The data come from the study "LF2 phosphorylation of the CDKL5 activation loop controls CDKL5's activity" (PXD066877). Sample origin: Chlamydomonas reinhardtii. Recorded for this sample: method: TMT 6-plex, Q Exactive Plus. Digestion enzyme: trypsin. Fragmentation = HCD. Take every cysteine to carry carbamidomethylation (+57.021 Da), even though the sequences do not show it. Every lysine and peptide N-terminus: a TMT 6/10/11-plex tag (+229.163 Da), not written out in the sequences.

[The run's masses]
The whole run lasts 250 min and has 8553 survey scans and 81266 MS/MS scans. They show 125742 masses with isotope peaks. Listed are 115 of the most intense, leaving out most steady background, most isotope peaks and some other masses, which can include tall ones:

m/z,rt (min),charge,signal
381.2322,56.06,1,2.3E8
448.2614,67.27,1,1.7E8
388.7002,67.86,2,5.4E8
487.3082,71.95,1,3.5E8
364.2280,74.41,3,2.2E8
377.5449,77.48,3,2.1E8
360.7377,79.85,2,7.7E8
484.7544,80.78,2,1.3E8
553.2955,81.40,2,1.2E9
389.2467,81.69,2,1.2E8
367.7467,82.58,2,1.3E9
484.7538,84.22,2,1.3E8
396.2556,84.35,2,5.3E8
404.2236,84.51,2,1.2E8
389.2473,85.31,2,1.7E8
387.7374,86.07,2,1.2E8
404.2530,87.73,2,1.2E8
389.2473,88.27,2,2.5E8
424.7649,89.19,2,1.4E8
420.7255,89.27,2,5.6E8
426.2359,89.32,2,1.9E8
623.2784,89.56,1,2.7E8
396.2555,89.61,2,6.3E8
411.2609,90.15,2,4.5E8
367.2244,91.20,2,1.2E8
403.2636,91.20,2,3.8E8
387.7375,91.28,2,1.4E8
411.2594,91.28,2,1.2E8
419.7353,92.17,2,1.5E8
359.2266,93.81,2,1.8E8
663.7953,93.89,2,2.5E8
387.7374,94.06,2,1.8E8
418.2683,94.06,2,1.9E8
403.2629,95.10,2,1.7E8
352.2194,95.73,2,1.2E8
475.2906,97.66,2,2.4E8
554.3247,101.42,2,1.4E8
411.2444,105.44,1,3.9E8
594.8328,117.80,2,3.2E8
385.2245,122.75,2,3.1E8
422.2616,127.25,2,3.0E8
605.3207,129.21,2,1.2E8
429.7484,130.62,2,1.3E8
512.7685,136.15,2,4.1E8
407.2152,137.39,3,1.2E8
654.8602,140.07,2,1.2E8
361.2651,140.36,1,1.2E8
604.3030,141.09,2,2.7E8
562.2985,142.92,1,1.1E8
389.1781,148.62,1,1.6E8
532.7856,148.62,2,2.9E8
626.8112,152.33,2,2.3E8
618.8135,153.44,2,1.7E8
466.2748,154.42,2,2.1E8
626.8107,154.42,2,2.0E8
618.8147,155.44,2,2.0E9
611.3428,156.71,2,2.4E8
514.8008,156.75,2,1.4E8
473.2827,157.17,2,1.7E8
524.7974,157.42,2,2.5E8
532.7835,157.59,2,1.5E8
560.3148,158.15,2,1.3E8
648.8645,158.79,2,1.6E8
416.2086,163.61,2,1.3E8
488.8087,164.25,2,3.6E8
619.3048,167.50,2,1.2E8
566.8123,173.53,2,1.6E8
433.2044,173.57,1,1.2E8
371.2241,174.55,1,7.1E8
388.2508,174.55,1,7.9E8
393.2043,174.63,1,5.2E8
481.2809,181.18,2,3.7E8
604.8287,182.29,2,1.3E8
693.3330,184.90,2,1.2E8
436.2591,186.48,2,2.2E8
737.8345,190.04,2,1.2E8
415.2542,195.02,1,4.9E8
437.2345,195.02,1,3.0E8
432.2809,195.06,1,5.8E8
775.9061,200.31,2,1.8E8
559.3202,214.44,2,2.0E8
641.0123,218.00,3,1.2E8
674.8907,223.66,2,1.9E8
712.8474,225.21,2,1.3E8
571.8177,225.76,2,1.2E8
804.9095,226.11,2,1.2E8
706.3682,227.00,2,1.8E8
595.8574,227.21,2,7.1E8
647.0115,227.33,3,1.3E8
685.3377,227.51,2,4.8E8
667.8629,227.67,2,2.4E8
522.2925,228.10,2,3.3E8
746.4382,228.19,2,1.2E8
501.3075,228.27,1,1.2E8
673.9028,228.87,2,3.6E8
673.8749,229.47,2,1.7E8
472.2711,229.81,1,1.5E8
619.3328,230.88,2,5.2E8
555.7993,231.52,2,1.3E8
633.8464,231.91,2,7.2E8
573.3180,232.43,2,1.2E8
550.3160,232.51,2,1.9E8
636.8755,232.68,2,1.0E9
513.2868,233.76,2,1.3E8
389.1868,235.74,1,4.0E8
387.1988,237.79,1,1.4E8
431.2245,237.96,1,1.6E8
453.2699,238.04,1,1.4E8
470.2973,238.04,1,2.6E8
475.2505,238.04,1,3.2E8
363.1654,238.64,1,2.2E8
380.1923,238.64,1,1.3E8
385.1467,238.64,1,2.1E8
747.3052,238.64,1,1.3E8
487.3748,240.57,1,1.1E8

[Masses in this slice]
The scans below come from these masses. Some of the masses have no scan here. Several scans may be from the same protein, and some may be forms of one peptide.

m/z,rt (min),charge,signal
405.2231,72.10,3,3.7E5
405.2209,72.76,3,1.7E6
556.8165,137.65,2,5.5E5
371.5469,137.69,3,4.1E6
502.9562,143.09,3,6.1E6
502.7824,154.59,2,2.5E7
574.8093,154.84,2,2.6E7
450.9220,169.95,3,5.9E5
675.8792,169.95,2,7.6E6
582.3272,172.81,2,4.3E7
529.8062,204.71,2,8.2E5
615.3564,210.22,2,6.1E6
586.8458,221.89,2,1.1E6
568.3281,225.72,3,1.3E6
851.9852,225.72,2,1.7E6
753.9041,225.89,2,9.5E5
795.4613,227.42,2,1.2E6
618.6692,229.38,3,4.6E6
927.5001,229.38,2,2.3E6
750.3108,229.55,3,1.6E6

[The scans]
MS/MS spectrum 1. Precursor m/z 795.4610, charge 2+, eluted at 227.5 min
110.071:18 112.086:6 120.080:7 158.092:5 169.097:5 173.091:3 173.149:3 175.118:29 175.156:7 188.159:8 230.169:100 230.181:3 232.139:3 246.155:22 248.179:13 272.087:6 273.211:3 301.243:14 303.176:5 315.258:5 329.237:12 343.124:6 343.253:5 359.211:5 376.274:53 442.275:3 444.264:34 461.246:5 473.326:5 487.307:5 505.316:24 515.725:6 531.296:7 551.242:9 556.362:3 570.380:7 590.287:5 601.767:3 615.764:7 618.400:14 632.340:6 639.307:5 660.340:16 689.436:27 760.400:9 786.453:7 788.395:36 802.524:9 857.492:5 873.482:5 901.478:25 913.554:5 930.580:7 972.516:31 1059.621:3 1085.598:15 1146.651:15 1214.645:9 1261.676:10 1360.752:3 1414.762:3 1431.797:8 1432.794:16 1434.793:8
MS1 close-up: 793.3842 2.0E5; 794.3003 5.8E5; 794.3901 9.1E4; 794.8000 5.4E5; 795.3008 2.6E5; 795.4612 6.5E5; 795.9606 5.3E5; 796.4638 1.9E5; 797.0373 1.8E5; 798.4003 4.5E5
Peaks accounted for: y1 +K at 376.274 | y2 +E at 505.316 | y3 +I at 618.400 | y4 +A at 689.436 | y5 +I at 802.524 | y6 +Q at 930.580 | y7 +E at 1059.621 | y8 +S at 1146.651 | y9 +D at 1261.676 | b1 +V at 329.237 | b2 +D at 444.264 | b3 +S at 531.296 | b4 +E at 660.340 | b5 +Q at 788.395 | b6 +I at 901.478 | b7 +A at 972.516 | b8 +I at 1085.598 | b9 +E at 1214.645 | y2-H2O at 487.307 | y6-NH3 at 913.554 | a1 at 301.243 | a4 at 632.340 | a5 at 760.400 | a6 at 873.482 | parent-H2O++ at 786.453 | whole tag at 230.169
Candidate sequences:
1. VDSEQIAIEK - firm, 99%
Source protein: Dynein-1-alpha heavy chain, flagellar inner arm I1 complex (DHC1, Q9SMH3)

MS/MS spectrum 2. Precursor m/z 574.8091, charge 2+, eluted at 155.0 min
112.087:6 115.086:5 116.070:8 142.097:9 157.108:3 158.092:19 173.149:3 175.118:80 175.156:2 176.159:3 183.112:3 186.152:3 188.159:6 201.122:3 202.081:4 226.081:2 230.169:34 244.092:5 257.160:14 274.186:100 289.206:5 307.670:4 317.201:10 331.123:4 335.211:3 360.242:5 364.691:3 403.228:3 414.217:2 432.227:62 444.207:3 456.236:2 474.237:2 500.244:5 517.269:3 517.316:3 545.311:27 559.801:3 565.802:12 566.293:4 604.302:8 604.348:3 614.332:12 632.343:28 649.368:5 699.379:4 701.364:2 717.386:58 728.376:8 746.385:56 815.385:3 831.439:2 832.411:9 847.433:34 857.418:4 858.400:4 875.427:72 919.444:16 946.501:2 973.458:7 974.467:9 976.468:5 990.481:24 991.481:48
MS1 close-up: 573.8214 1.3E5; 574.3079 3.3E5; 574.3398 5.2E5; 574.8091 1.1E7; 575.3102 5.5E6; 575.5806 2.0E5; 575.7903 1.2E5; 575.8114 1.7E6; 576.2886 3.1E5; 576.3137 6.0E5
Peaks accounted for: y1 +R at 175.118 | y2 +V at 274.186 | y3 +E at 403.228 | y4 +N at 517.269 | y5 +S at 604.302 | y6 +L at 717.386 | y7 +D at 832.411 | b1 +S at 317.201 | b2 +D at 432.227 | b3 +L at 545.311 | b4 +S at 632.343 | b5 +N at 746.385 | b6 +E at 875.427 | y1-H2O at 157.108 | y1-NH3 at 158.092 | y2-NH3 at 257.160 | y4-NH3 at 500.244 | y6-H2O at 699.379 | y7-NH3 at 815.385 | b2-H2O at 414.217 | b4-H2O at 614.332 | b5-H2O at 728.376 | b6-H2O at 857.418 | b6-NH3 at 858.400 | a1 at 289.206 | a3 at 517.316 | a4 at 604.348 | a6 at 847.433 | parent-H2O++ at 565.802 | parent-NH3++ at 566.293 | internal LS-H2O at 183.112 | internal LS at 201.122 | internal SN at 202.081 | internal NE-H2O at 226.081 | internal NE at 244.092 | internal SNE at 331.123 | internal LSNE at 444.207 | imm. R-NH3 at 112.087 | whole tag at 230.169
Candidate sequences:
1. SDLSNEVR - firm, 99%
Source protein: Dynein-1-alpha heavy chain, flagellar inner arm I1 complex (DHC1, Q9SMH3)

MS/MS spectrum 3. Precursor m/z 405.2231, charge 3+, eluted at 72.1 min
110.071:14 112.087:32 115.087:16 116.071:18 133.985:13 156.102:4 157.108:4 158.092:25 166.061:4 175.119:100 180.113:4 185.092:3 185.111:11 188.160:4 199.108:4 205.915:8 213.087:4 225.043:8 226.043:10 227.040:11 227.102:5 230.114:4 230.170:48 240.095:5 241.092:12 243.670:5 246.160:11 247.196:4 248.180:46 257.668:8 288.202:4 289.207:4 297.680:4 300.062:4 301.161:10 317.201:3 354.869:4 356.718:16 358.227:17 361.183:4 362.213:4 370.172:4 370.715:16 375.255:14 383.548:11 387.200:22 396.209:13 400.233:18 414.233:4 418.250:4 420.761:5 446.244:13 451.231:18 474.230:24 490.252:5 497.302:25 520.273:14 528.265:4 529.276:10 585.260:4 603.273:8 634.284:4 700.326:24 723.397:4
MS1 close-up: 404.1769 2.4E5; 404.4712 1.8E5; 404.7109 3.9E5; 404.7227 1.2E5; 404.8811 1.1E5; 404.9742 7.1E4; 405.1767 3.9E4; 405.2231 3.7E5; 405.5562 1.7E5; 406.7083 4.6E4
Peaks accounted for: y1 +R at 175.119 | y3 +PD at 387.200 | y4 +S at 474.230 | y5 +E at 603.273 | y6 +P at 700.326 | b1 +Q at 358.227 | b2++ +R at 257.668 | b4++ +PE at 370.715 | b5++ +S at 414.233 | b7++ +PD at 520.273 | y1-H2O at 157.108 | y1-NH3 at 158.092 | y3-NH3 at 370.172 | y5-H2O at 585.260 | b2-NH3 at 497.302 | b3-NH3++ at 297.680 | b4-NH3 at 723.397 | imm. R-NH3 at 112.087 | whole tag at 230.170
Candidate sequences:
1. QRPESPDR - firm, 98%
Source protein: Dynein-1-alpha heavy chain, flagellar inner arm I1 complex (DHC1, Q9SMH3)

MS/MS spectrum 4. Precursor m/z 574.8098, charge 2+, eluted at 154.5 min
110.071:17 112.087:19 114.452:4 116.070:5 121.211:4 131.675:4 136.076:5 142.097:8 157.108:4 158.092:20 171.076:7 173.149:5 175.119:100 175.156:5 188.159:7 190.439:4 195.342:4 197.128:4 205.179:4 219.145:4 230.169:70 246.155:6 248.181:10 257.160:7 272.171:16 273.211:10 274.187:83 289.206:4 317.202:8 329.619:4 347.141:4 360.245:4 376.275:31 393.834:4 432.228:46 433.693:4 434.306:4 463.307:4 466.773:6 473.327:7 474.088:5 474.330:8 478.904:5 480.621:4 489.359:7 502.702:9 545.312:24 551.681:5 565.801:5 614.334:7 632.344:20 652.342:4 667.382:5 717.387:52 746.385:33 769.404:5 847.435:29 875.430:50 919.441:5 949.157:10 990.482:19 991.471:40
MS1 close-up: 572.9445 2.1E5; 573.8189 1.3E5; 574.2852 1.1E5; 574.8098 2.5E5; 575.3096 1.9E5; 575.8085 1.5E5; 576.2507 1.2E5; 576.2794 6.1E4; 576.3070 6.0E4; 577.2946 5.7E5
Same precursor as scan 2. The peaks in common include that scan's b2, b3, b4, b5, b6, y1, y2 and y6.
Peaks accounted for: y1 +R at 175.119 | y2 +V at 274.187 | y6 at 717.387 | b1 +S at 317.202 | b2 +D at 432.228 | b3 +L at 545.312 | b4 +S at 632.344 | b5 +N at 746.385 | b6 +E at 875.430 | y1-H2O at 157.108 | y1-NH3 at 158.092 | y2-NH3 at 257.160 | b4-H2O at 614.334 | a1 at 289.206 | a6 at 847.435 | parent-H2O++ at 565.801 | imm. R-NH3 at 112.087 | whole tag at 230.169
Candidate sequences:
1. SDLSNEVR - firm, 99%
Source protein: Dynein-1-alpha heavy chain, flagellar inner arm I1 complex (DHC1, Q9SMH3)

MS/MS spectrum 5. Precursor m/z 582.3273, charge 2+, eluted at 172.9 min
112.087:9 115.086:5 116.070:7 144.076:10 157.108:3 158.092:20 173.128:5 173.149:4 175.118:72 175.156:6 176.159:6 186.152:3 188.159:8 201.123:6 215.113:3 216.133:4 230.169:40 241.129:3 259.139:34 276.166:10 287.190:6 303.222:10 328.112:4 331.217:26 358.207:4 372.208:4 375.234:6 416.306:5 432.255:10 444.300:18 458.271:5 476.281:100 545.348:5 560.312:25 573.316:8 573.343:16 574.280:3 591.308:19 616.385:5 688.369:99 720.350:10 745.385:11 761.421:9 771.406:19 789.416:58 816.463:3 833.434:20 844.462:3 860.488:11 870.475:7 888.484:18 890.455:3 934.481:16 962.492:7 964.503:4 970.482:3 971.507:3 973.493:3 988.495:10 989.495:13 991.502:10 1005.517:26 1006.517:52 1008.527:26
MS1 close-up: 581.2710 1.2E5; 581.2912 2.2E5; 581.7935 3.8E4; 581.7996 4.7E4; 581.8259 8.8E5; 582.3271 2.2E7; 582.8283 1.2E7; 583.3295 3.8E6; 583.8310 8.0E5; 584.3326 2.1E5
Peaks accounted for: y1 +R at 175.118 | y2 +T at 276.166 | y3 +V at 375.234 | y4 +T at 476.281 | y5 +D at 591.308 | y6 +E at 720.350 | y7 +I at 833.434 | b1 +T at 331.217 | b2 +I at 444.300 | b3 +E at 573.343 | b4 +D at 688.369 | b5 +T at 789.416 | b6 +V at 888.484 | y1-H2O at 157.108 | y1-NH3 at 158.092 | y2-NH3 at 259.139 | y3-NH3 at 358.207 | y4-H2O at 458.271 | y5-NH3 at 574.280 | b5-H2O at 771.406 | b6-H2O at 870.475 | a1 at 303.222 | a2 at 416.306 | a3 at 545.348 | a5 at 761.421 | a6 at 860.488 | parent-H2O++ at 573.316 | internal TV-CO at 173.128 | internal TV at 201.123 | imm. R-NH3 at 112.087 | whole tag at 230.169
Candidate sequences:
1. TIEDTVTR - firm, 99%
Source protein: Dynein-1-alpha heavy chain, flagellar inner arm I1 complex (DHC1, Q9SMH3)

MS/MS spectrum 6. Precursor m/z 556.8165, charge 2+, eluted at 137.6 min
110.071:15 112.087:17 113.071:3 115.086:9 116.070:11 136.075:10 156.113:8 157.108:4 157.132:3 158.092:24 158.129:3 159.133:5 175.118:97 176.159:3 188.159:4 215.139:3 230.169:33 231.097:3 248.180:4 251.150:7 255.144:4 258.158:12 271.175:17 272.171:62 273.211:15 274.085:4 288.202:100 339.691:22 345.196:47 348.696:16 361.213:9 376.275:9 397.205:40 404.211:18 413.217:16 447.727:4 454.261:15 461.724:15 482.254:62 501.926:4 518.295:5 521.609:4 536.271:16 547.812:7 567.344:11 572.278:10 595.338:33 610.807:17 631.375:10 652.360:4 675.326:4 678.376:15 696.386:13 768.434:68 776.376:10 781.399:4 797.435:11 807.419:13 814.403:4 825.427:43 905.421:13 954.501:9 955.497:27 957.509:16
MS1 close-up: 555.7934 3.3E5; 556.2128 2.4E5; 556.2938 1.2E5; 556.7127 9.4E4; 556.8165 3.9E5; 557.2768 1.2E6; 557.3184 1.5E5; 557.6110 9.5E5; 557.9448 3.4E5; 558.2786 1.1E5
Peaks accounted for: y1 +R at 175.118 | y2 +I at 288.202 | y4 +TE at 518.295 | y5 +I at 631.375 | y6 +H at 768.434 | b1 +D at 345.196 | b2 +H at 482.254 | b3 +I at 595.338 | b4 +T at 696.386 | b4++ at 348.696 | b5 +E at 825.427 | b5++ at 413.217 | y1-H2O at 157.108 | y1-NH3 at 158.092 | y2-NH3 at 271.175 | b4-H2O at 678.376 | b4-H2O++ at 339.691 | b5-H2O at 807.419 | b5-H2O++ at 404.211 | a2 at 454.261 | a3 at 567.344 | a5 at 797.435 | parent-H2O++ at 547.812 | internal IT at 215.139 | internal TE at 231.097 | internal HI at 251.150 | imm. H at 110.071 | imm. R-NH3 at 112.087 | whole tag at 230.169
Candidate sequences:
1. DHITEIR - firm, 99%
Source protein: Dynein-1-alpha heavy chain, flagellar inner arm I1 complex (DHC1, Q9SMH3)

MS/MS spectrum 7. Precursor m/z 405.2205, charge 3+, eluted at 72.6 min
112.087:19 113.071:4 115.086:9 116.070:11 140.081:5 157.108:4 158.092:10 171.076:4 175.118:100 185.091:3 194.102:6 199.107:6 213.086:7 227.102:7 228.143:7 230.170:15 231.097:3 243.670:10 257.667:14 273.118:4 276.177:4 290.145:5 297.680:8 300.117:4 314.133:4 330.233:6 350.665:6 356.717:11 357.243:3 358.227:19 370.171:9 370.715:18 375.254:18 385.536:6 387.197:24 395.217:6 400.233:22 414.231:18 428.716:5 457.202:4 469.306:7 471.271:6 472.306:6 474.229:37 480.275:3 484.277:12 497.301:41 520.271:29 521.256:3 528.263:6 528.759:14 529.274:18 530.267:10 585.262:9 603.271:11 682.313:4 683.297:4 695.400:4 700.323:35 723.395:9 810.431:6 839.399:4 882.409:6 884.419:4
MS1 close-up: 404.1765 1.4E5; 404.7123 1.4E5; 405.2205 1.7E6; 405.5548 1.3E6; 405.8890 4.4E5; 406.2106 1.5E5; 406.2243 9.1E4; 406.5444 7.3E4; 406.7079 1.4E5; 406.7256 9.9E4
The same precursor as scan 3. The peaks in common include scan 3's b4++, b5++, b7++, y1, y3, y4, y5 and y6.
Peaks accounted for: y1 +R at 175.118 | y2 +D at 290.145 | y3 +P at 387.197 | y3++ at 194.102 | y4 +S at 474.229 | y5 +E at 603.271 | y6 +P at 700.323 | y6++ at 350.665 | y7++ +R at 428.716 | b1 +Q at 358.227 | b2++ +R at 257.667 | b4++ +PE at 370.715 | b5++ +S at 414.231 | b7++ +PD at 520.271 | y1-H2O at 157.108 | y1-NH3 at 158.092 | y2-NH3 at 273.118 | y3-NH3 at 370.171 | y4-NH3 at 457.202 | y5-H2O at 585.262 | y6-H2O at 682.313 | y6-NH3 at 683.297 | y7-NH3 at 839.399 | b2-NH3 at 497.301 | b3-NH3++ at 297.680 | b4-NH3 at 723.395 | b5-NH3 at 810.431 | a1 at 330.233 | internal SP at 185.091 | internal PE-CO at 199.107 | internal PD at 213.086 | internal PE at 227.102 | internal SPD at 300.117 | internal PES at 314.133 | imm. R-NH3 at 112.087 | whole tag at 230.170
Candidate sequences:
1. QRPESPDR - firm, 99%
Source protein: Dynein-1-alpha heavy chain, flagellar inner arm I1 complex (DHC1, Q9SMH3)

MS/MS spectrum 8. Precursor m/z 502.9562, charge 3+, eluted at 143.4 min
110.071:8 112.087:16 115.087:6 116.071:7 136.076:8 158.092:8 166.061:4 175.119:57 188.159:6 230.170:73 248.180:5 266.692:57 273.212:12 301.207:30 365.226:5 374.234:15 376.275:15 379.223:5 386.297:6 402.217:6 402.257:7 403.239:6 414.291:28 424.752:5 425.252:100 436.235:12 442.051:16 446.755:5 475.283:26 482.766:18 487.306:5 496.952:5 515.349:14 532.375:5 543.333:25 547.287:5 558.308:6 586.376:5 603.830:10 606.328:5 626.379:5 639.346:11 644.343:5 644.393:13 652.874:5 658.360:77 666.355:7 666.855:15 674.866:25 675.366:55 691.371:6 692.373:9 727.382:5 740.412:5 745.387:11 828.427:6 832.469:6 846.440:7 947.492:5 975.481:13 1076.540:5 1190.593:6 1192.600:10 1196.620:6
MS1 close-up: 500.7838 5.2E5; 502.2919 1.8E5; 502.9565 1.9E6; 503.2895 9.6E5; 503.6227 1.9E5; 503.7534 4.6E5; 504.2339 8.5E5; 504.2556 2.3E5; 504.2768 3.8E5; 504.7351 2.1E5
Peaks accounted for: y1 +R at 175.119 | y2 +K at 532.375 | y2++ at 266.692 | y5++ +STE at 425.252 | y6++ +D at 482.766 | y7++ +E at 547.287 | y8++ +I at 603.830 | b1 +A at 301.207 | b2 +I at 414.291 | b3 +E at 543.333 | b4 +D at 658.360 | b5 +S at 745.387 | b6 +T at 846.440 | b7 +E at 975.481 | y1-NH3 at 158.092 | y3-NH3 at 644.393 | y5-NH3 at 832.469 | y6-NH3 at 947.492 | y7-NH3 at 1076.540 | b5-H2O at 727.382 | b6-H2O at 828.427 | a1 at 273.212 | a2 at 386.297 | parent-H2O+++ at 496.952 | internal EK at 487.306 | imm. R-NH3 at 112.087 | whole tag at 230.170
Candidate sequences:
1. AIEDSTEKR - firm, 99%
Source protein: Dynein-1-alpha heavy chain, flagellar inner arm I1 complex (DHC1, Q9SMH3)

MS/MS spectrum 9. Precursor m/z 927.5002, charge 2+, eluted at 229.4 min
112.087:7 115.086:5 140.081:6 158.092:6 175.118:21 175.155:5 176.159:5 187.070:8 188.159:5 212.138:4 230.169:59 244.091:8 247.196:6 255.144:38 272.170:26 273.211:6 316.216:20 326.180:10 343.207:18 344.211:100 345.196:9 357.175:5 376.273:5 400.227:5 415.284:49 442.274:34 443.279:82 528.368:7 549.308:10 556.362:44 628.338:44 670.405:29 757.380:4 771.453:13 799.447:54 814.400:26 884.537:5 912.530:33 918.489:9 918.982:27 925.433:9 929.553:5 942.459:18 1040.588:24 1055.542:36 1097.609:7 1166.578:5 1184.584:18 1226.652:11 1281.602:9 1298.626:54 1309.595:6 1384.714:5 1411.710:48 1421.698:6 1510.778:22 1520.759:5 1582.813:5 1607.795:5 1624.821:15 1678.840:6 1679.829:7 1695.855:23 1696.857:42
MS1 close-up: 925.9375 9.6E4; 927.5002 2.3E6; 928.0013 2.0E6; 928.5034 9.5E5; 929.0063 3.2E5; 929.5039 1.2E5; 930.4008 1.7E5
Peaks accounted for: y1 +R at 175.118 | y2 +P at 272.170 | y3 +A at 343.207 | y4 +V at 442.274 | y6 +GE at 628.338 | y7 +E at 757.380 | y8 +G at 814.400 | y9 +Q at 942.459 | y10 +L at 1055.542 | y11 +E at 1184.584 | y12 +N at 1298.626 | y13 +I at 1411.710 | y14 +V at 1510.778 | b1 +N at 344.211 | b2 +V at 443.279 | b3 +I at 556.362 | b4 +N at 670.405 | b5 +E at 799.447 | b6 +L at 912.530 | b7 +Q at 1040.588 | b8 +G at 1097.609 | b9 +E at 1226.652 | b13 at 1582.813 | y1-NH3 at 158.092 | y2-NH3 at 255.144 | y3-NH3 at 326.180 | y9-NH3 at 925.433 | y11-H2O at 1166.578 | y12-NH3 at 1281.602 | a1 at 316.216 | a2 at 415.284 | a3 at 528.368 | a5 at 771.453 | a6 at 884.537 | parent-H2O++ at 918.489 | parent-NH3++ at 918.982 | internal GE at 187.070 | internal NE at 244.091 | internal INE at 357.175 | imm. R-NH3 at 112.087 | whole tag at 230.169
Candidate sequences:
1. NVINELQGEGEVAPR - firm, 99%
Source protein: Dynein-1-alpha heavy chain, flagellar inner arm I1 complex (DHC1, Q9SMH3)

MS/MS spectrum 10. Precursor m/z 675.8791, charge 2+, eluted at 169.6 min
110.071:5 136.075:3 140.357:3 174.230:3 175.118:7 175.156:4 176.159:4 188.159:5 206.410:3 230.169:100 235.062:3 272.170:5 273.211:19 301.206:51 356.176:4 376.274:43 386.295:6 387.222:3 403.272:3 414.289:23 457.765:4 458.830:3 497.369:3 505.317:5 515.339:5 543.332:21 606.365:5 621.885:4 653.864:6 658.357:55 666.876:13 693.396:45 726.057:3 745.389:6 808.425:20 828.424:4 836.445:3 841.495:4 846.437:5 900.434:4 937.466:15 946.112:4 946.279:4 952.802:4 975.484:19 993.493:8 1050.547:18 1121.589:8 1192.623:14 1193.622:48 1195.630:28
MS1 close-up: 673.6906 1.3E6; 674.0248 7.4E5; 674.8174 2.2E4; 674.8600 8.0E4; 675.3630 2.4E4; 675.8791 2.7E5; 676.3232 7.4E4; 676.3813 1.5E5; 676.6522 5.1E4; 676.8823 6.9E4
Relative to scan 8, the neutral mass is about 156.10 Da lighter. The peaks in common include that scan's b1, b2, b3, b4, b5, b6 and b7. Shifted by that mass: scan 8's y2 to 376.274 (y1 here).
Peaks accounted for: y1 +K at 376.274 | y2 +E at 505.317 | y3 +T at 606.365 | y4 +S at 693.396 | y5 +D at 808.425 | y6 +E at 937.466 | y7 +I at 1050.547 | b1 +A at 301.206 | b2 +I at 414.289 | b3 +E at 543.332 | b4 +D at 658.357 | b5 +S at 745.389 | b6 +T at 846.437 | b7 +E at 975.484 | b6-H2O at 828.424 | a1 at 273.211 | a2 at 386.295 | a3 at 515.339 | parent-H2O++ at 666.876 | whole tag at 230.169
Candidate sequences:
1. AIEDSTEK - firm, 99%
Source protein: Dynein-1-alpha heavy chain, flagellar inner arm I1 complex (DHC1, Q9SMH3)

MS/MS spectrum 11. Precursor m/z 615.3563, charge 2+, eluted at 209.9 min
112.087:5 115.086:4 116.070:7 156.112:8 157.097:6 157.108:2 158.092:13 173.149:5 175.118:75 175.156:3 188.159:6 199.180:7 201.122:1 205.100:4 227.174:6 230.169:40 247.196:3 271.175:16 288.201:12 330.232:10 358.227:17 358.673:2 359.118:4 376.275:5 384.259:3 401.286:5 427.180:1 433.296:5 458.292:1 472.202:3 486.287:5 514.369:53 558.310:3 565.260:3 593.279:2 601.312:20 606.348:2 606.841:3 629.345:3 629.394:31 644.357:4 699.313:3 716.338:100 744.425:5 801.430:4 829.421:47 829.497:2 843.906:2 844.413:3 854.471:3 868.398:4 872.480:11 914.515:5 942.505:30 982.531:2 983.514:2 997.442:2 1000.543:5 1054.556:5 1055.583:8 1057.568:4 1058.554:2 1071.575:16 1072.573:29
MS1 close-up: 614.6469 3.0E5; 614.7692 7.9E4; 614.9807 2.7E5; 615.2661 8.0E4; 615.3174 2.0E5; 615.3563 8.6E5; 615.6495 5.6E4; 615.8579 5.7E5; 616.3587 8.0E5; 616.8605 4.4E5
Peaks accounted for: y1 +R at 175.118 | y2 +I at 288.201 | y3 +L at 401.286 | y4 +I at 514.369 | y5 +D at 629.394 | y6 +D at 744.425 | y7 +Q at 872.480 | b1 +Q at 358.227 | b2 +Q at 486.287 | b3 +D at 601.312 | b4 +D at 716.338 | b5 +I at 829.421 | b6 +L at 942.505 | b7 +I at 1055.583 | y1-H2O at 157.108 | y1-NH3 at 158.092 | y2-NH3 at 271.175 | y3-NH3 at 384.259 | y7-H2O at 854.471 | b4-NH3 at 699.313 | a1 at 330.232 | a2 at 458.292 | a5 at 801.430 | a6 at 914.515 | parent-H2O++ at 606.348 | parent-NH3++ at 606.841 | internal IL-CO at 199.180 | internal IL at 227.174 | internal QDD at 359.118 | internal QDDI at 472.202 | imm. R-NH3 at 112.087 | whole tag at 230.169
Candidate sequences:
1. QQDDILIR - firm, 99%
Source protein: Dynein-1-alpha heavy chain, flagellar inner arm I1 complex (DHC1, Q9SMH3)

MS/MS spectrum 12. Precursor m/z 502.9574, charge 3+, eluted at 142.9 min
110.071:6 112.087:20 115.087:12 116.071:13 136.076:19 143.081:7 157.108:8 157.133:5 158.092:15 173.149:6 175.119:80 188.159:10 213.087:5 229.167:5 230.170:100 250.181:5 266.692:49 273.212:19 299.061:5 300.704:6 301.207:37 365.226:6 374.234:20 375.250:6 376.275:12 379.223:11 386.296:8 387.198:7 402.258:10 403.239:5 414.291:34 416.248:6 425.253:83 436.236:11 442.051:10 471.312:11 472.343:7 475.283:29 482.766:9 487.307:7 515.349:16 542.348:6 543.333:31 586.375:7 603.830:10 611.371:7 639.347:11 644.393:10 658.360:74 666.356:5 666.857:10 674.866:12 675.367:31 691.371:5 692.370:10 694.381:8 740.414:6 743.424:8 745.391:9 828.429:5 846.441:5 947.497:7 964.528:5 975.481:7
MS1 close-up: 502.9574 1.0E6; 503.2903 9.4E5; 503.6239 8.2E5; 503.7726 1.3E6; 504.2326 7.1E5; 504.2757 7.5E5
The same precursor as scan 8. The peaks in common include scan 8's b5, b6, b7, y1, y2++, y5++, y6++ and y8++.
Peaks accounted for: y1 +R at 175.119 | y2++ +K at 266.692 | y5++ +STE at 425.253 | y6 +D at 964.528 | y6++ at 482.766 | y8++ +IE at 603.830 | b1 +A at 301.207 | b2 +I at 414.291 | b3 +E at 543.333 | b4 +D at 658.360 | b5 +S at 745.391 | b6 +T at 846.441 | b7 +E at 975.481 | y1-H2O at 157.108 | y1-NH3 at 158.092 | y3-NH3 at 644.393 | y5-H2O++ at 416.248 | y6-NH3 at 947.497 | b6-H2O at 828.429 | a1 at 273.212 | a2 at 386.296 | internal EK at 487.307 | imm. R-NH3 at 112.087 | whole tag at 230.170
Candidate sequences:
1. AIEDSTEKR - firm, 99%
Source protein: Dynein-1-alpha heavy chain, flagellar inner arm I1 complex (DHC1, Q9SMH3)

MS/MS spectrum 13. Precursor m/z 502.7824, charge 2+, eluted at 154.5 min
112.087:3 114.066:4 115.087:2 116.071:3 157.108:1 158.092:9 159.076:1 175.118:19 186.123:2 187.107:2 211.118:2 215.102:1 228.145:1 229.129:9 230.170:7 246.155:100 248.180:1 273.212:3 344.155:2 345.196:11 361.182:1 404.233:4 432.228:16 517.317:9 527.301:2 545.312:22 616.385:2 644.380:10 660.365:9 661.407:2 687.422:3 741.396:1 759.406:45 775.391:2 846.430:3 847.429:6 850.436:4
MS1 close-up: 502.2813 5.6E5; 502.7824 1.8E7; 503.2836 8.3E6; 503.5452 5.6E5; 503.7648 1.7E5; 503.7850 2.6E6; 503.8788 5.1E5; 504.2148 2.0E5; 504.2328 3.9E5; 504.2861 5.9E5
Peaks accounted for: y1 +R at 175.118 | y2 +A at 246.155 | y3 +D at 361.182 | y6 +SIV at 660.365 | b1 +D at 345.196 | b2 +S at 432.228 | b3 +I at 545.312 | b4 +V at 644.380 | b5 +D at 759.406 | y1-H2O at 157.108 | y1-NH3 at 158.092 | y2-H2O at 228.145 | y2-NH3 at 229.129 | y3-NH3 at 344.155 | b3-H2O at 527.301 | b5-H2O at 741.396 | a2 at 404.233 | a3 at 517.317 | a4 at 616.385 | internal VD-CO at 187.107 | internal VD at 215.102 | imm. R-NH3 at 112.087 | whole tag at 230.170
Candidate sequences:
1. DSIVDAR - firm, 99%
Source protein: Dynein-1-alpha heavy chain, flagellar inner arm I1 complex (DHC1, Q9SMH3)

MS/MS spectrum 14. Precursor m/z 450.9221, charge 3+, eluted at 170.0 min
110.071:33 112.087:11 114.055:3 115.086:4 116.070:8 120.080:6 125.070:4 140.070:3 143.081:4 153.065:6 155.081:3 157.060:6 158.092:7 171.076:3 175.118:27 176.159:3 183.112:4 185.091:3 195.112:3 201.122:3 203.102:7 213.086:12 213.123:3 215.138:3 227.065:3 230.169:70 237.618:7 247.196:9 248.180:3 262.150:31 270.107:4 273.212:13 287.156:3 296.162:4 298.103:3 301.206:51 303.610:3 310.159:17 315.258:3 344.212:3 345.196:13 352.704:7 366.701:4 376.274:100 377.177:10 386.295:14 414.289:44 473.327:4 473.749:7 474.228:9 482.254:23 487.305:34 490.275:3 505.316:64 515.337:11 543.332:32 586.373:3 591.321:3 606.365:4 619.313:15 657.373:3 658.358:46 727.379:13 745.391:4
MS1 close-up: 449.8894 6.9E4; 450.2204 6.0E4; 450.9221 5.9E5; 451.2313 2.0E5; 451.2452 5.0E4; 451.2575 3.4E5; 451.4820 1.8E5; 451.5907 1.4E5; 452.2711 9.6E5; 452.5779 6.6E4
The same neutral mass as scan 10, in a different charge state and at about the same time. The peaks in common include that scan's b1, b2, b3, b4, b5, y1, y2 and y3.
Peaks accounted for: y1 +K at 376.274 | y2 +E at 505.316 | y3 +T at 606.365 | b1 +A at 301.206 | b2 +I at 414.289 | b3 +E at 543.332 | b4 +D at 658.358 | b5 +S at 745.391 | y2-H2O at 487.305 | b5-H2O at 727.379 | a1 at 273.212 | a2 at 386.295 | a3 at 515.337 | whole tag at 230.169
Candidate sequences:
1. AIEDSTEK - firm, 99%
Source protein: Dynein-1-alpha heavy chain, flagellar inner arm I1 complex (DHC1, Q9SMH3)

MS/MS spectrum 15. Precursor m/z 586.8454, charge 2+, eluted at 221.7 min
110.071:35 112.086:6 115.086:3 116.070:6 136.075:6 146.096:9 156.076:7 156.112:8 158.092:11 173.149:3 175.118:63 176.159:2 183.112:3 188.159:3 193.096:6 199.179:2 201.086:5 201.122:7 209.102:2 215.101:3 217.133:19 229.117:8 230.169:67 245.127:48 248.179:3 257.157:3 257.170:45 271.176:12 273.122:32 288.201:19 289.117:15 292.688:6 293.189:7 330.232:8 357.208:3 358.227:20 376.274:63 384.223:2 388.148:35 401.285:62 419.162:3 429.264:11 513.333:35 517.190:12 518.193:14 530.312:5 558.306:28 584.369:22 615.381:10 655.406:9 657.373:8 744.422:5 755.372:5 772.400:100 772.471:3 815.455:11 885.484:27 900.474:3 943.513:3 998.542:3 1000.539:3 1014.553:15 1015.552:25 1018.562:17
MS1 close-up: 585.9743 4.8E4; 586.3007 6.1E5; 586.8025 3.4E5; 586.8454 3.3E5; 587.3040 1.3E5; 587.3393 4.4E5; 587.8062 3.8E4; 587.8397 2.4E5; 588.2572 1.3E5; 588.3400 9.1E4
Peaks accounted for: y1 +R at 175.118 | y2 +L at 288.201 | y3 +I at 401.285 | y5 +VD at 615.381 | y6 +E at 744.422 | y7 +A at 815.455 | b1 +Q at 358.227 | b2 +A at 429.264 | b3 +E at 558.306 | b4 +V at 657.373 | b5 +D at 772.400 | b6 +I at 885.484 | y1-NH3 at 158.092 | y2-NH3 at 271.176 | b5-NH3 at 755.372 | a1 at 330.232 | a3 at 530.312 | imm. R-NH3 at 112.086 | whole tag at 230.169
Candidate sequences:
1. QAEVDILR - firm, 99%
Source protein: Dynein-1-alpha heavy chain, flagellar inner arm I1 complex (DHC1, Q9SMH3)

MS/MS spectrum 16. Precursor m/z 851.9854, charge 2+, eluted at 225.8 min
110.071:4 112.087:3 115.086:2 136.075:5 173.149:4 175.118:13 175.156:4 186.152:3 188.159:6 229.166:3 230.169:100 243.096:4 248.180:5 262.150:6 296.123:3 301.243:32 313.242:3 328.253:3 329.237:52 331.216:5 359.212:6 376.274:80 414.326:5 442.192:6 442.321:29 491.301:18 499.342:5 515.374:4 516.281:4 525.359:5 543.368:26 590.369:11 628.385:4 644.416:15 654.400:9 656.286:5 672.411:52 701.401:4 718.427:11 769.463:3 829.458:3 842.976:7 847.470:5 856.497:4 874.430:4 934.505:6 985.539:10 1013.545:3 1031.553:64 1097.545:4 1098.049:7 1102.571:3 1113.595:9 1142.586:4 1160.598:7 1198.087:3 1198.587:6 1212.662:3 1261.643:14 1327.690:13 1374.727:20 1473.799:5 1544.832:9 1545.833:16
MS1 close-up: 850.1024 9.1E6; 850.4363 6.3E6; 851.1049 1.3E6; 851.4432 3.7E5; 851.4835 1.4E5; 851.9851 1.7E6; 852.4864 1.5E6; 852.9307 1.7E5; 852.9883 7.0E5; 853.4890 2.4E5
Peaks accounted for: y1 +K at 376.274 | y2 +D at 491.301 | y3 +V at 590.369 | y4 +Q at 718.427 | y5 +E at 847.470 | y6 +S at 934.505 | y7 +P at 1031.553 | y7++ at 516.281 | y8 +E at 1160.598 | y9 +T at 1261.643 | y10 +L at 1374.727 | b1 +V at 329.237 | b2 +L at 442.321 | b3 +T at 543.368 | b4 +E at 672.411 | b5 +P at 769.463 | b6 +S at 856.497 | b7 +E at 985.539 | b8 +Q at 1113.595 | b9 +V at 1212.662 | b10 +D at 1327.690 | y4-NH3 at 701.401 | y5-H2O at 829.458 | y7-H2O at 1013.545 | y8-H2O at 1142.586 | b3-H2O at 525.359 | b4-H2O at 654.400 | a1 at 301.243 | a2 at 414.326 | a3 at 515.374 | a4 at 644.416 | parent-H2O++ at 842.976 | internal PSEQ at 442.192 | internal PSEQVD at 656.286 | whole tag at 230.169
Candidate sequences:
1. VLTEPSEQVDK - firm, 99%
Source protein: Dynein-1-alpha heavy chain, flagellar inner arm I1 complex (DHC1, Q9SMH3)

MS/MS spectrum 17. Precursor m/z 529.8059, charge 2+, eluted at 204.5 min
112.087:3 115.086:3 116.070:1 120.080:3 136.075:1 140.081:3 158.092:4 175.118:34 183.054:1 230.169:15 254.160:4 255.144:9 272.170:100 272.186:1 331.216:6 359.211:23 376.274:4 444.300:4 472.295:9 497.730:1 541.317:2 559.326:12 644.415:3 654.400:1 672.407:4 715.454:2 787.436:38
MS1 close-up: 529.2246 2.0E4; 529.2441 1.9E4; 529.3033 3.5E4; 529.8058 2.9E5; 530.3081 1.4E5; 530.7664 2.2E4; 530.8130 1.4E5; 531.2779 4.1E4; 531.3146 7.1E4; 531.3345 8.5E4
Peaks accounted for: y1 +R at 175.118 | y2 +P at 272.170 | b1 +E at 359.211 | b2 +I at 472.295 | b3 +S at 559.326 | b4 +I at 672.407 | b5 +D at 787.436 | y1-NH3 at 158.092 | y2-H2O at 254.160 | y2-NH3 at 255.144 | b3-H2O at 541.317 | b4-H2O at 654.400 | a1 at 331.216 | a2 at 444.300 | a4 at 644.415 | imm. R-NH3 at 112.087 | whole tag at 230.169
Candidate sequences:
1. EISIDPR - good, 90%
Source protein: Dynein-1-alpha heavy chain, flagellar inner arm I1 complex (DHC1, Q9SMH3)

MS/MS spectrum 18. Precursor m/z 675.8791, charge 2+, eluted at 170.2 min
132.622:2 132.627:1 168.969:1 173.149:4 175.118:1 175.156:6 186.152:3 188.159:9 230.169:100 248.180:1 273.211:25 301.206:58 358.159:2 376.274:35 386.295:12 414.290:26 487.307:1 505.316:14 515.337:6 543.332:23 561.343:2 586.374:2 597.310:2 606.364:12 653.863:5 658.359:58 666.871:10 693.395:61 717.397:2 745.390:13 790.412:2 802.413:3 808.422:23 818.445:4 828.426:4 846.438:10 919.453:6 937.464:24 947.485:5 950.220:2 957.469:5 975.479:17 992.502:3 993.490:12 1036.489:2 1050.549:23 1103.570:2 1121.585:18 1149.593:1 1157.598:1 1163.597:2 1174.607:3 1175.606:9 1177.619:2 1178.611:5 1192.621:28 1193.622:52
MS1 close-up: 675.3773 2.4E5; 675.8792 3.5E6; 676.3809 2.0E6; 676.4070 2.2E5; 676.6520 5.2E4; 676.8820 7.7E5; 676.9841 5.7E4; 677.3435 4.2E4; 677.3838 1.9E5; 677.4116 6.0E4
The same precursor as scan 10. Shared peaks include that scan's b7, y1, y2, y3, y4, y5, y6 and y7.
Peaks accounted for: y1 +K at 376.274 | y2 +E at 505.316 | y3 +T at 606.364 | y4 +S at 693.395 | y5 +D at 808.422 | y6 +E at 937.464 | y7 +I at 1050.549 | b1 +A at 301.206 | b2 +I at 414.290 | b3 +E at 543.332 | b4 +D at 658.359 | b5 +S at 745.390 | b6 +T at 846.438 | b7 +E at 975.479 | y2-H2O at 487.307 | y5-H2O at 790.412 | y6-H2O at 919.453 | b6-H2O at 828.426 | b7-H2O at 957.469 | a1 at 273.211 | a2 at 386.295 | a3 at 515.337 | a5 at 717.397 | a6 at 818.445 | a7 at 947.485 | parent-H2O++ at 666.871 | internal IED at 358.159 | whole tag at 230.169
Candidate sequences:
1. AIEDSTEK - firm, 99%
Source protein: Dynein-1-alpha heavy chain, flagellar inner arm I1 complex (DHC1, Q9SMH3)

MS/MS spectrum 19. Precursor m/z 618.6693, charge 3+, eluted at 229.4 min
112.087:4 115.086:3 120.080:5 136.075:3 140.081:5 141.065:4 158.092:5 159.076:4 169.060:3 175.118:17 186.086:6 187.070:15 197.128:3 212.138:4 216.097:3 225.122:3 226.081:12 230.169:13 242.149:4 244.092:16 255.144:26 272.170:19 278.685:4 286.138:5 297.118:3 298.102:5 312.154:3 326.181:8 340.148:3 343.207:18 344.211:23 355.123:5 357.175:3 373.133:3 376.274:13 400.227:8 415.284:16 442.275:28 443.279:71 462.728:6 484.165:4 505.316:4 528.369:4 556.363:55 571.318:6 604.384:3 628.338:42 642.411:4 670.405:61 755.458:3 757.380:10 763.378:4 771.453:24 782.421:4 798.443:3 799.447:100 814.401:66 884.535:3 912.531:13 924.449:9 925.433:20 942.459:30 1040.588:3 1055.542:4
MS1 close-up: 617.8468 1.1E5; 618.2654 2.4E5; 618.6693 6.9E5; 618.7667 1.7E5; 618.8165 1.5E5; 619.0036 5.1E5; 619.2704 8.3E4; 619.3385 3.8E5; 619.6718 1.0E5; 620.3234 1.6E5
Same neutral mass as scan 9, at another charge and at about the same time. The peaks in common include scan 9's y2, y3, y4, y6, y7, y8, y9 and y10.
Peaks accounted for: y1 +R at 175.118 | y2 +P at 272.170 | y3 +A at 343.207 | y4 +V at 442.275 | y5 +E at 571.318 | y6 +G at 628.338 | y7 +E at 757.380 | y8 +G at 814.401 | y9 +Q at 942.459 | y10 +L at 1055.542 | b1 +N at 344.211 | b2 +V at 443.279 | b3 +I at 556.363 | b4 +N at 670.405 | b5 +E at 799.447 | b6 +L at 912.531 | b7 +Q at 1040.588 | y1-NH3 at 158.092 | y2-NH3 at 255.144 | y3-NH3 at 326.181 | y9-H2O at 924.449 | y9-NH3 at 925.433 | y9-H2O++ at 462.728 | b5-NH3 at 782.421 | a2 at 415.284 | a3 at 528.369 | a4 at 642.411 | a5 at 771.453 | a6 at 884.535 | internal GE-CO at 159.076 | internal GE-H2O at 169.060 | internal QG at 186.086 | internal GE at 187.070 | internal NE-CO at 216.097 | internal NE-H2O at 226.081 | internal LQ at 242.149 | internal NE at 244.092 | internal GEV at 286.138 | internal INE at 357.175 | internal GEGE at 373.133 | imm. R-NH3 at 112.087 | whole tag at 230.169
Candidate sequences:
1. NVINELQGEGEVAPR - firm, 99%
Source protein: Dynein-1-alpha heavy chain, flagellar inner arm I1 complex (DHC1, Q9SMH3)

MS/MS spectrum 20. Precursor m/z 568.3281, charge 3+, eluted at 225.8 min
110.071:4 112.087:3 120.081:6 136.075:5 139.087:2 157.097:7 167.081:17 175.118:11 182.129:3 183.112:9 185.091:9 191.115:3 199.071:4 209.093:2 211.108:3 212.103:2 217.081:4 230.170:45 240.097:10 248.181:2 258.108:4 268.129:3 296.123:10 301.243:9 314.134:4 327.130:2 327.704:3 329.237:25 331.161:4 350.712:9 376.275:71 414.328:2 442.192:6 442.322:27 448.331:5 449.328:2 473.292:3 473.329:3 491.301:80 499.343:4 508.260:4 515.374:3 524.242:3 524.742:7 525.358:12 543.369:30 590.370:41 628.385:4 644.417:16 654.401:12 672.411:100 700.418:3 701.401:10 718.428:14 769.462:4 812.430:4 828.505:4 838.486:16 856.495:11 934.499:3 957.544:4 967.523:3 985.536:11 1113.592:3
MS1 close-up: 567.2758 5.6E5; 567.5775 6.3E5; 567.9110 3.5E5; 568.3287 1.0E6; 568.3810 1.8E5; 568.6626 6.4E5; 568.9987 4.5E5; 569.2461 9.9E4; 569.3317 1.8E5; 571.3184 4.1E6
Same neutral mass as scan 16, in a different charge state and at about the same time. Recurring here: that scan's b6, b7, b8, y1, y2, y3, y4 and y6.
Peaks accounted for: y1 +K at 376.275 | y2 +D at 491.301 | y3 +V at 590.370 | y4 +Q at 718.428 | y6 +SE at 934.499 | b1 +V at 329.237 | b2 +L at 442.322 | b3 +T at 543.369 | b4 +E at 672.411 | b5 +P at 769.462 | b6 +S at 856.495 | b7 +E at 985.536 | b8 +Q at 1113.592 | y2-H2O at 473.292 | y4-H2O at 700.418 | y4-NH3 at 701.401 | y4-H2O++ at 350.712 | b3-H2O at 525.358 | b4-H2O at 654.401 | b6-H2O at 838.486 | b7-H2O at 967.523 | a1 at 301.243 | a2 at 414.328 | a3 at 515.374 | a4 at 644.417 | a6 at 828.505 | a7 at 957.544 | internal PS-CO at 157.097 | internal PS-H2O at 167.081 | internal PS at 185.091 | internal SE-H2O at 199.071 | internal SE at 217.081 | internal EQ-H2O at 240.097 | internal EQ at 258.108 | internal EPS-H2O at 296.123 | internal EPS at 314.134 | internal PSEQ at 442.192 | whole tag at 230.170
Candidate sequences:
1. VLTEPSEQVDK - firm, 99%
Source protein: Dynein-1-alpha heavy chain, flagellar inner arm I1 complex (DHC1, Q9SMH3)

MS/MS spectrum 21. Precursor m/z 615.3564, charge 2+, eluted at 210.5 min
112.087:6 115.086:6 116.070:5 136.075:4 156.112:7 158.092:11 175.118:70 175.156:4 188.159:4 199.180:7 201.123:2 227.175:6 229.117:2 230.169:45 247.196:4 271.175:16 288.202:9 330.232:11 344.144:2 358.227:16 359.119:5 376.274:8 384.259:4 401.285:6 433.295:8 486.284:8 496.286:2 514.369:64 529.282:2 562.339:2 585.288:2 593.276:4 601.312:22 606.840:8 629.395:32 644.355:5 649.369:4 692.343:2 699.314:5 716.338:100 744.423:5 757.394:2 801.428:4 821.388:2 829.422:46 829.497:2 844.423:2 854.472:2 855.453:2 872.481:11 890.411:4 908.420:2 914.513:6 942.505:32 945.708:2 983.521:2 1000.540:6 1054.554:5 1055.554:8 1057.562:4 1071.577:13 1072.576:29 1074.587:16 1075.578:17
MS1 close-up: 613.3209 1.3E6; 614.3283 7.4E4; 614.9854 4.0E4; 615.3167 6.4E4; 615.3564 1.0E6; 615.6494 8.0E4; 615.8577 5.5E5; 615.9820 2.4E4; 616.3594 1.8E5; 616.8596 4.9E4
The same precursor as scan 11. Shared peaks include that scan's b6, y1, y2, y3, y4, y5, y6 and y7.
Peaks accounted for: y1 +R at 175.118 | y2 +I at 288.202 | y3 +L at 401.285 | y4 +I at 514.369 | y5 +D at 629.395 | y6 +D at 744.423 | y7 +Q at 872.481 | b1 +Q at 358.227 | b2 +Q at 486.284 | b3 +D at 601.312 | b4 +D at 716.338 | b5 +I at 829.422 | b6 +L at 942.505 | y1-NH3 at 158.092 | y2-NH3 at 271.175 | y3-NH3 at 384.259 | y7-H2O at 854.472 | y7-NH3 at 855.453 | b4-NH3 at 699.314 | a1 at 330.232 | a5 at 801.428 | a6 at 914.513 | parent-NH3++ at 606.840 | internal IL-CO at 199.180 | internal DI-CO at 201.123 | internal IL at 227.175 | internal DI at 229.117 | internal DDI at 344.144 | internal QDD at 359.119 | imm. R-NH3 at 112.087 | whole tag at 230.169
Candidate sequences:
1. QQDDILIR - firm, 99%
Source protein: Dynein-1-alpha heavy chain, flagellar inner arm I1 complex (DHC1, Q9SMH3)

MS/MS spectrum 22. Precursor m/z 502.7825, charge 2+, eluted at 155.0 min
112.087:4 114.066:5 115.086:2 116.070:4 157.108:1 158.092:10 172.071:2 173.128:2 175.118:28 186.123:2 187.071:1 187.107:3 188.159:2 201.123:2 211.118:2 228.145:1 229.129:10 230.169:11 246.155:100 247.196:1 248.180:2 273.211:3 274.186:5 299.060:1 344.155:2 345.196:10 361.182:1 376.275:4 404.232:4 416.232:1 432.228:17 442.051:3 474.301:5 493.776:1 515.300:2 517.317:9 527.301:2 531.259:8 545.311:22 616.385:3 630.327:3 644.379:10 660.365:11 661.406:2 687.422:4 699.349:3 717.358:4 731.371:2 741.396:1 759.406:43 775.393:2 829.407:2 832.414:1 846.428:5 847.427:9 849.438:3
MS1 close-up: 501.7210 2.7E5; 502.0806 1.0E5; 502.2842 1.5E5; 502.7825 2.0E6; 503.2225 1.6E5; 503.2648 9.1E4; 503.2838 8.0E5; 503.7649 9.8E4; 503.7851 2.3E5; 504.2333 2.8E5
Same precursor as scan 13. Recurring here: scan 13's b2, b3, b4, b5, y1, y2, y3 and y6.
Peaks accounted for: y1 +R at 175.118 | y2 +A at 246.155 | y3 +D at 361.182 | y6 +SIV at 660.365 | b1 +D at 345.196 | b2 +S at 432.228 | b3 +I at 545.311 | b4 +V at 644.379 | b5 +D at 759.406 | y1-H2O at 157.108 | y1-NH3 at 158.092 | y2-H2O at 228.145 | y2-NH3 at 229.129 | y3-NH3 at 344.155 | b3-H2O at 527.301 | b5-H2O at 741.396 | a2 at 404.232 | a3 at 517.317 | a4 at 616.385 | parent-H2O++ at 493.776 | internal SI-CO at 173.128 | internal DA at 187.071 | internal SI at 201.123 | imm. R-NH3 at 112.087 | whole tag at 230.169
Candidate sequences:
1. DSIVDAR - firm, 99%
Source protein: Dynein-1-alpha heavy chain, flagellar inner arm I1 complex (DHC1, Q9SMH3)

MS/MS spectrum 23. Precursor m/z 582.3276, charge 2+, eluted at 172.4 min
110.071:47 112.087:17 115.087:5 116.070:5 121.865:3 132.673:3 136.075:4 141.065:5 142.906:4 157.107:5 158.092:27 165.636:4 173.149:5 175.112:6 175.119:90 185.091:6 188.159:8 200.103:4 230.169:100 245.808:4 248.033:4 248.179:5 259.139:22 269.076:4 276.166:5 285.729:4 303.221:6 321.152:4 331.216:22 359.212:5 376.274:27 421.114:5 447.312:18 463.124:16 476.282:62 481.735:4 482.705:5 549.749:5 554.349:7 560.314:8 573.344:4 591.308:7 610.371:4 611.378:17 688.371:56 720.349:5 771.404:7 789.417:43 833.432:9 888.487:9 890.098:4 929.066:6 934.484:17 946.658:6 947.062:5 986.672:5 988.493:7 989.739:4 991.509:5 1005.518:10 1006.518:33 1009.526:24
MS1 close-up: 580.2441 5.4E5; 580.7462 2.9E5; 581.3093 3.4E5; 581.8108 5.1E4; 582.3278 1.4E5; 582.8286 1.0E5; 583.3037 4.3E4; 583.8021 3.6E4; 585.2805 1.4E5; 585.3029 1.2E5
The same precursor as scan 5. The peaks in common include that scan's b5, b6, y1, y2, y4, y5, y6 and y7.
Peaks accounted for: y1 +R at 175.119 | y2 +T at 276.166 | y4 +TV at 476.282 | y5 +D at 591.308 | y6 +E at 720.349 | y7 +I at 833.432 | b1 +T at 331.216 | b3 +IE at 573.344 | b4 +D at 688.371 | b5 +T at 789.417 | b6 +V at 888.487 | y1-H2O at 157.107 | y1-NH3 at 158.092 | y2-NH3 at 259.139 | b5-H2O at 771.404 | a1 at 303.221 | imm. R-NH3 at 112.087 | whole tag at 230.169
Candidate sequences:
1. TIEDTVTR - firm, 99%
Source protein: Dynein-1-alpha heavy chain, flagellar inner arm I1 complex (DHC1, Q9SMH3)

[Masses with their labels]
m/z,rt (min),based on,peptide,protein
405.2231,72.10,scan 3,QRPESPDR,DHC1
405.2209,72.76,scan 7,QRPESPDR,DHC1
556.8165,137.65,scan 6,DHITEIR,DHC1
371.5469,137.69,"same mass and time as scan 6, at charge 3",DHITEIR,DHC1
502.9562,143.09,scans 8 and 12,AIEDSTEKR,DHC1
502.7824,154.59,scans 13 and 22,DSIVDAR,DHC1
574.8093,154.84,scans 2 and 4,SDLSNEVR,DHC1
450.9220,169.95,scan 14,AIEDSTEK,DHC1
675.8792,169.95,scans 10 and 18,AIEDSTEK,DHC1
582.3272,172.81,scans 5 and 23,TIEDTVTR,DHC1
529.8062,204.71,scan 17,EISIDPR,DHC1
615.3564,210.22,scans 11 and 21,QQDDILIR,DHC1
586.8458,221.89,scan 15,QAEVDILR,DHC1
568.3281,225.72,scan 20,VLTEPSEQVDK,DHC1
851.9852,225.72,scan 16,VLTEPSEQVDK,DHC1
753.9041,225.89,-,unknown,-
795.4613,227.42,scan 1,VDSEQIAIEK,DHC1
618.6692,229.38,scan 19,NVINELQGEGEVAPR,DHC1
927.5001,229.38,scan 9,NVINELQGEGEVAPR,DHC1
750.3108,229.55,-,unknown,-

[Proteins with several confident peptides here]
- Scans 1, 2, 3, 4, 5, 6, 7, 8, 9, 10, 11, 12, 13, 14, 15, 16, 17, 18, 19, 20, 21, 22 and 23: 13 peptides of Dynein-1-alpha heavy chain, flagellar inner arm I1 complex (DHC1, Q9SMH3). These scans cover residues 1854-1861, 1884-1890, 1905-1912, 2047-2053, 2214-2224, 2402-2409, 2489-2496, 2629-2637, 2871-2885, 3180-3187, 3253-3262 and 3289-3295 of its 4625 residues.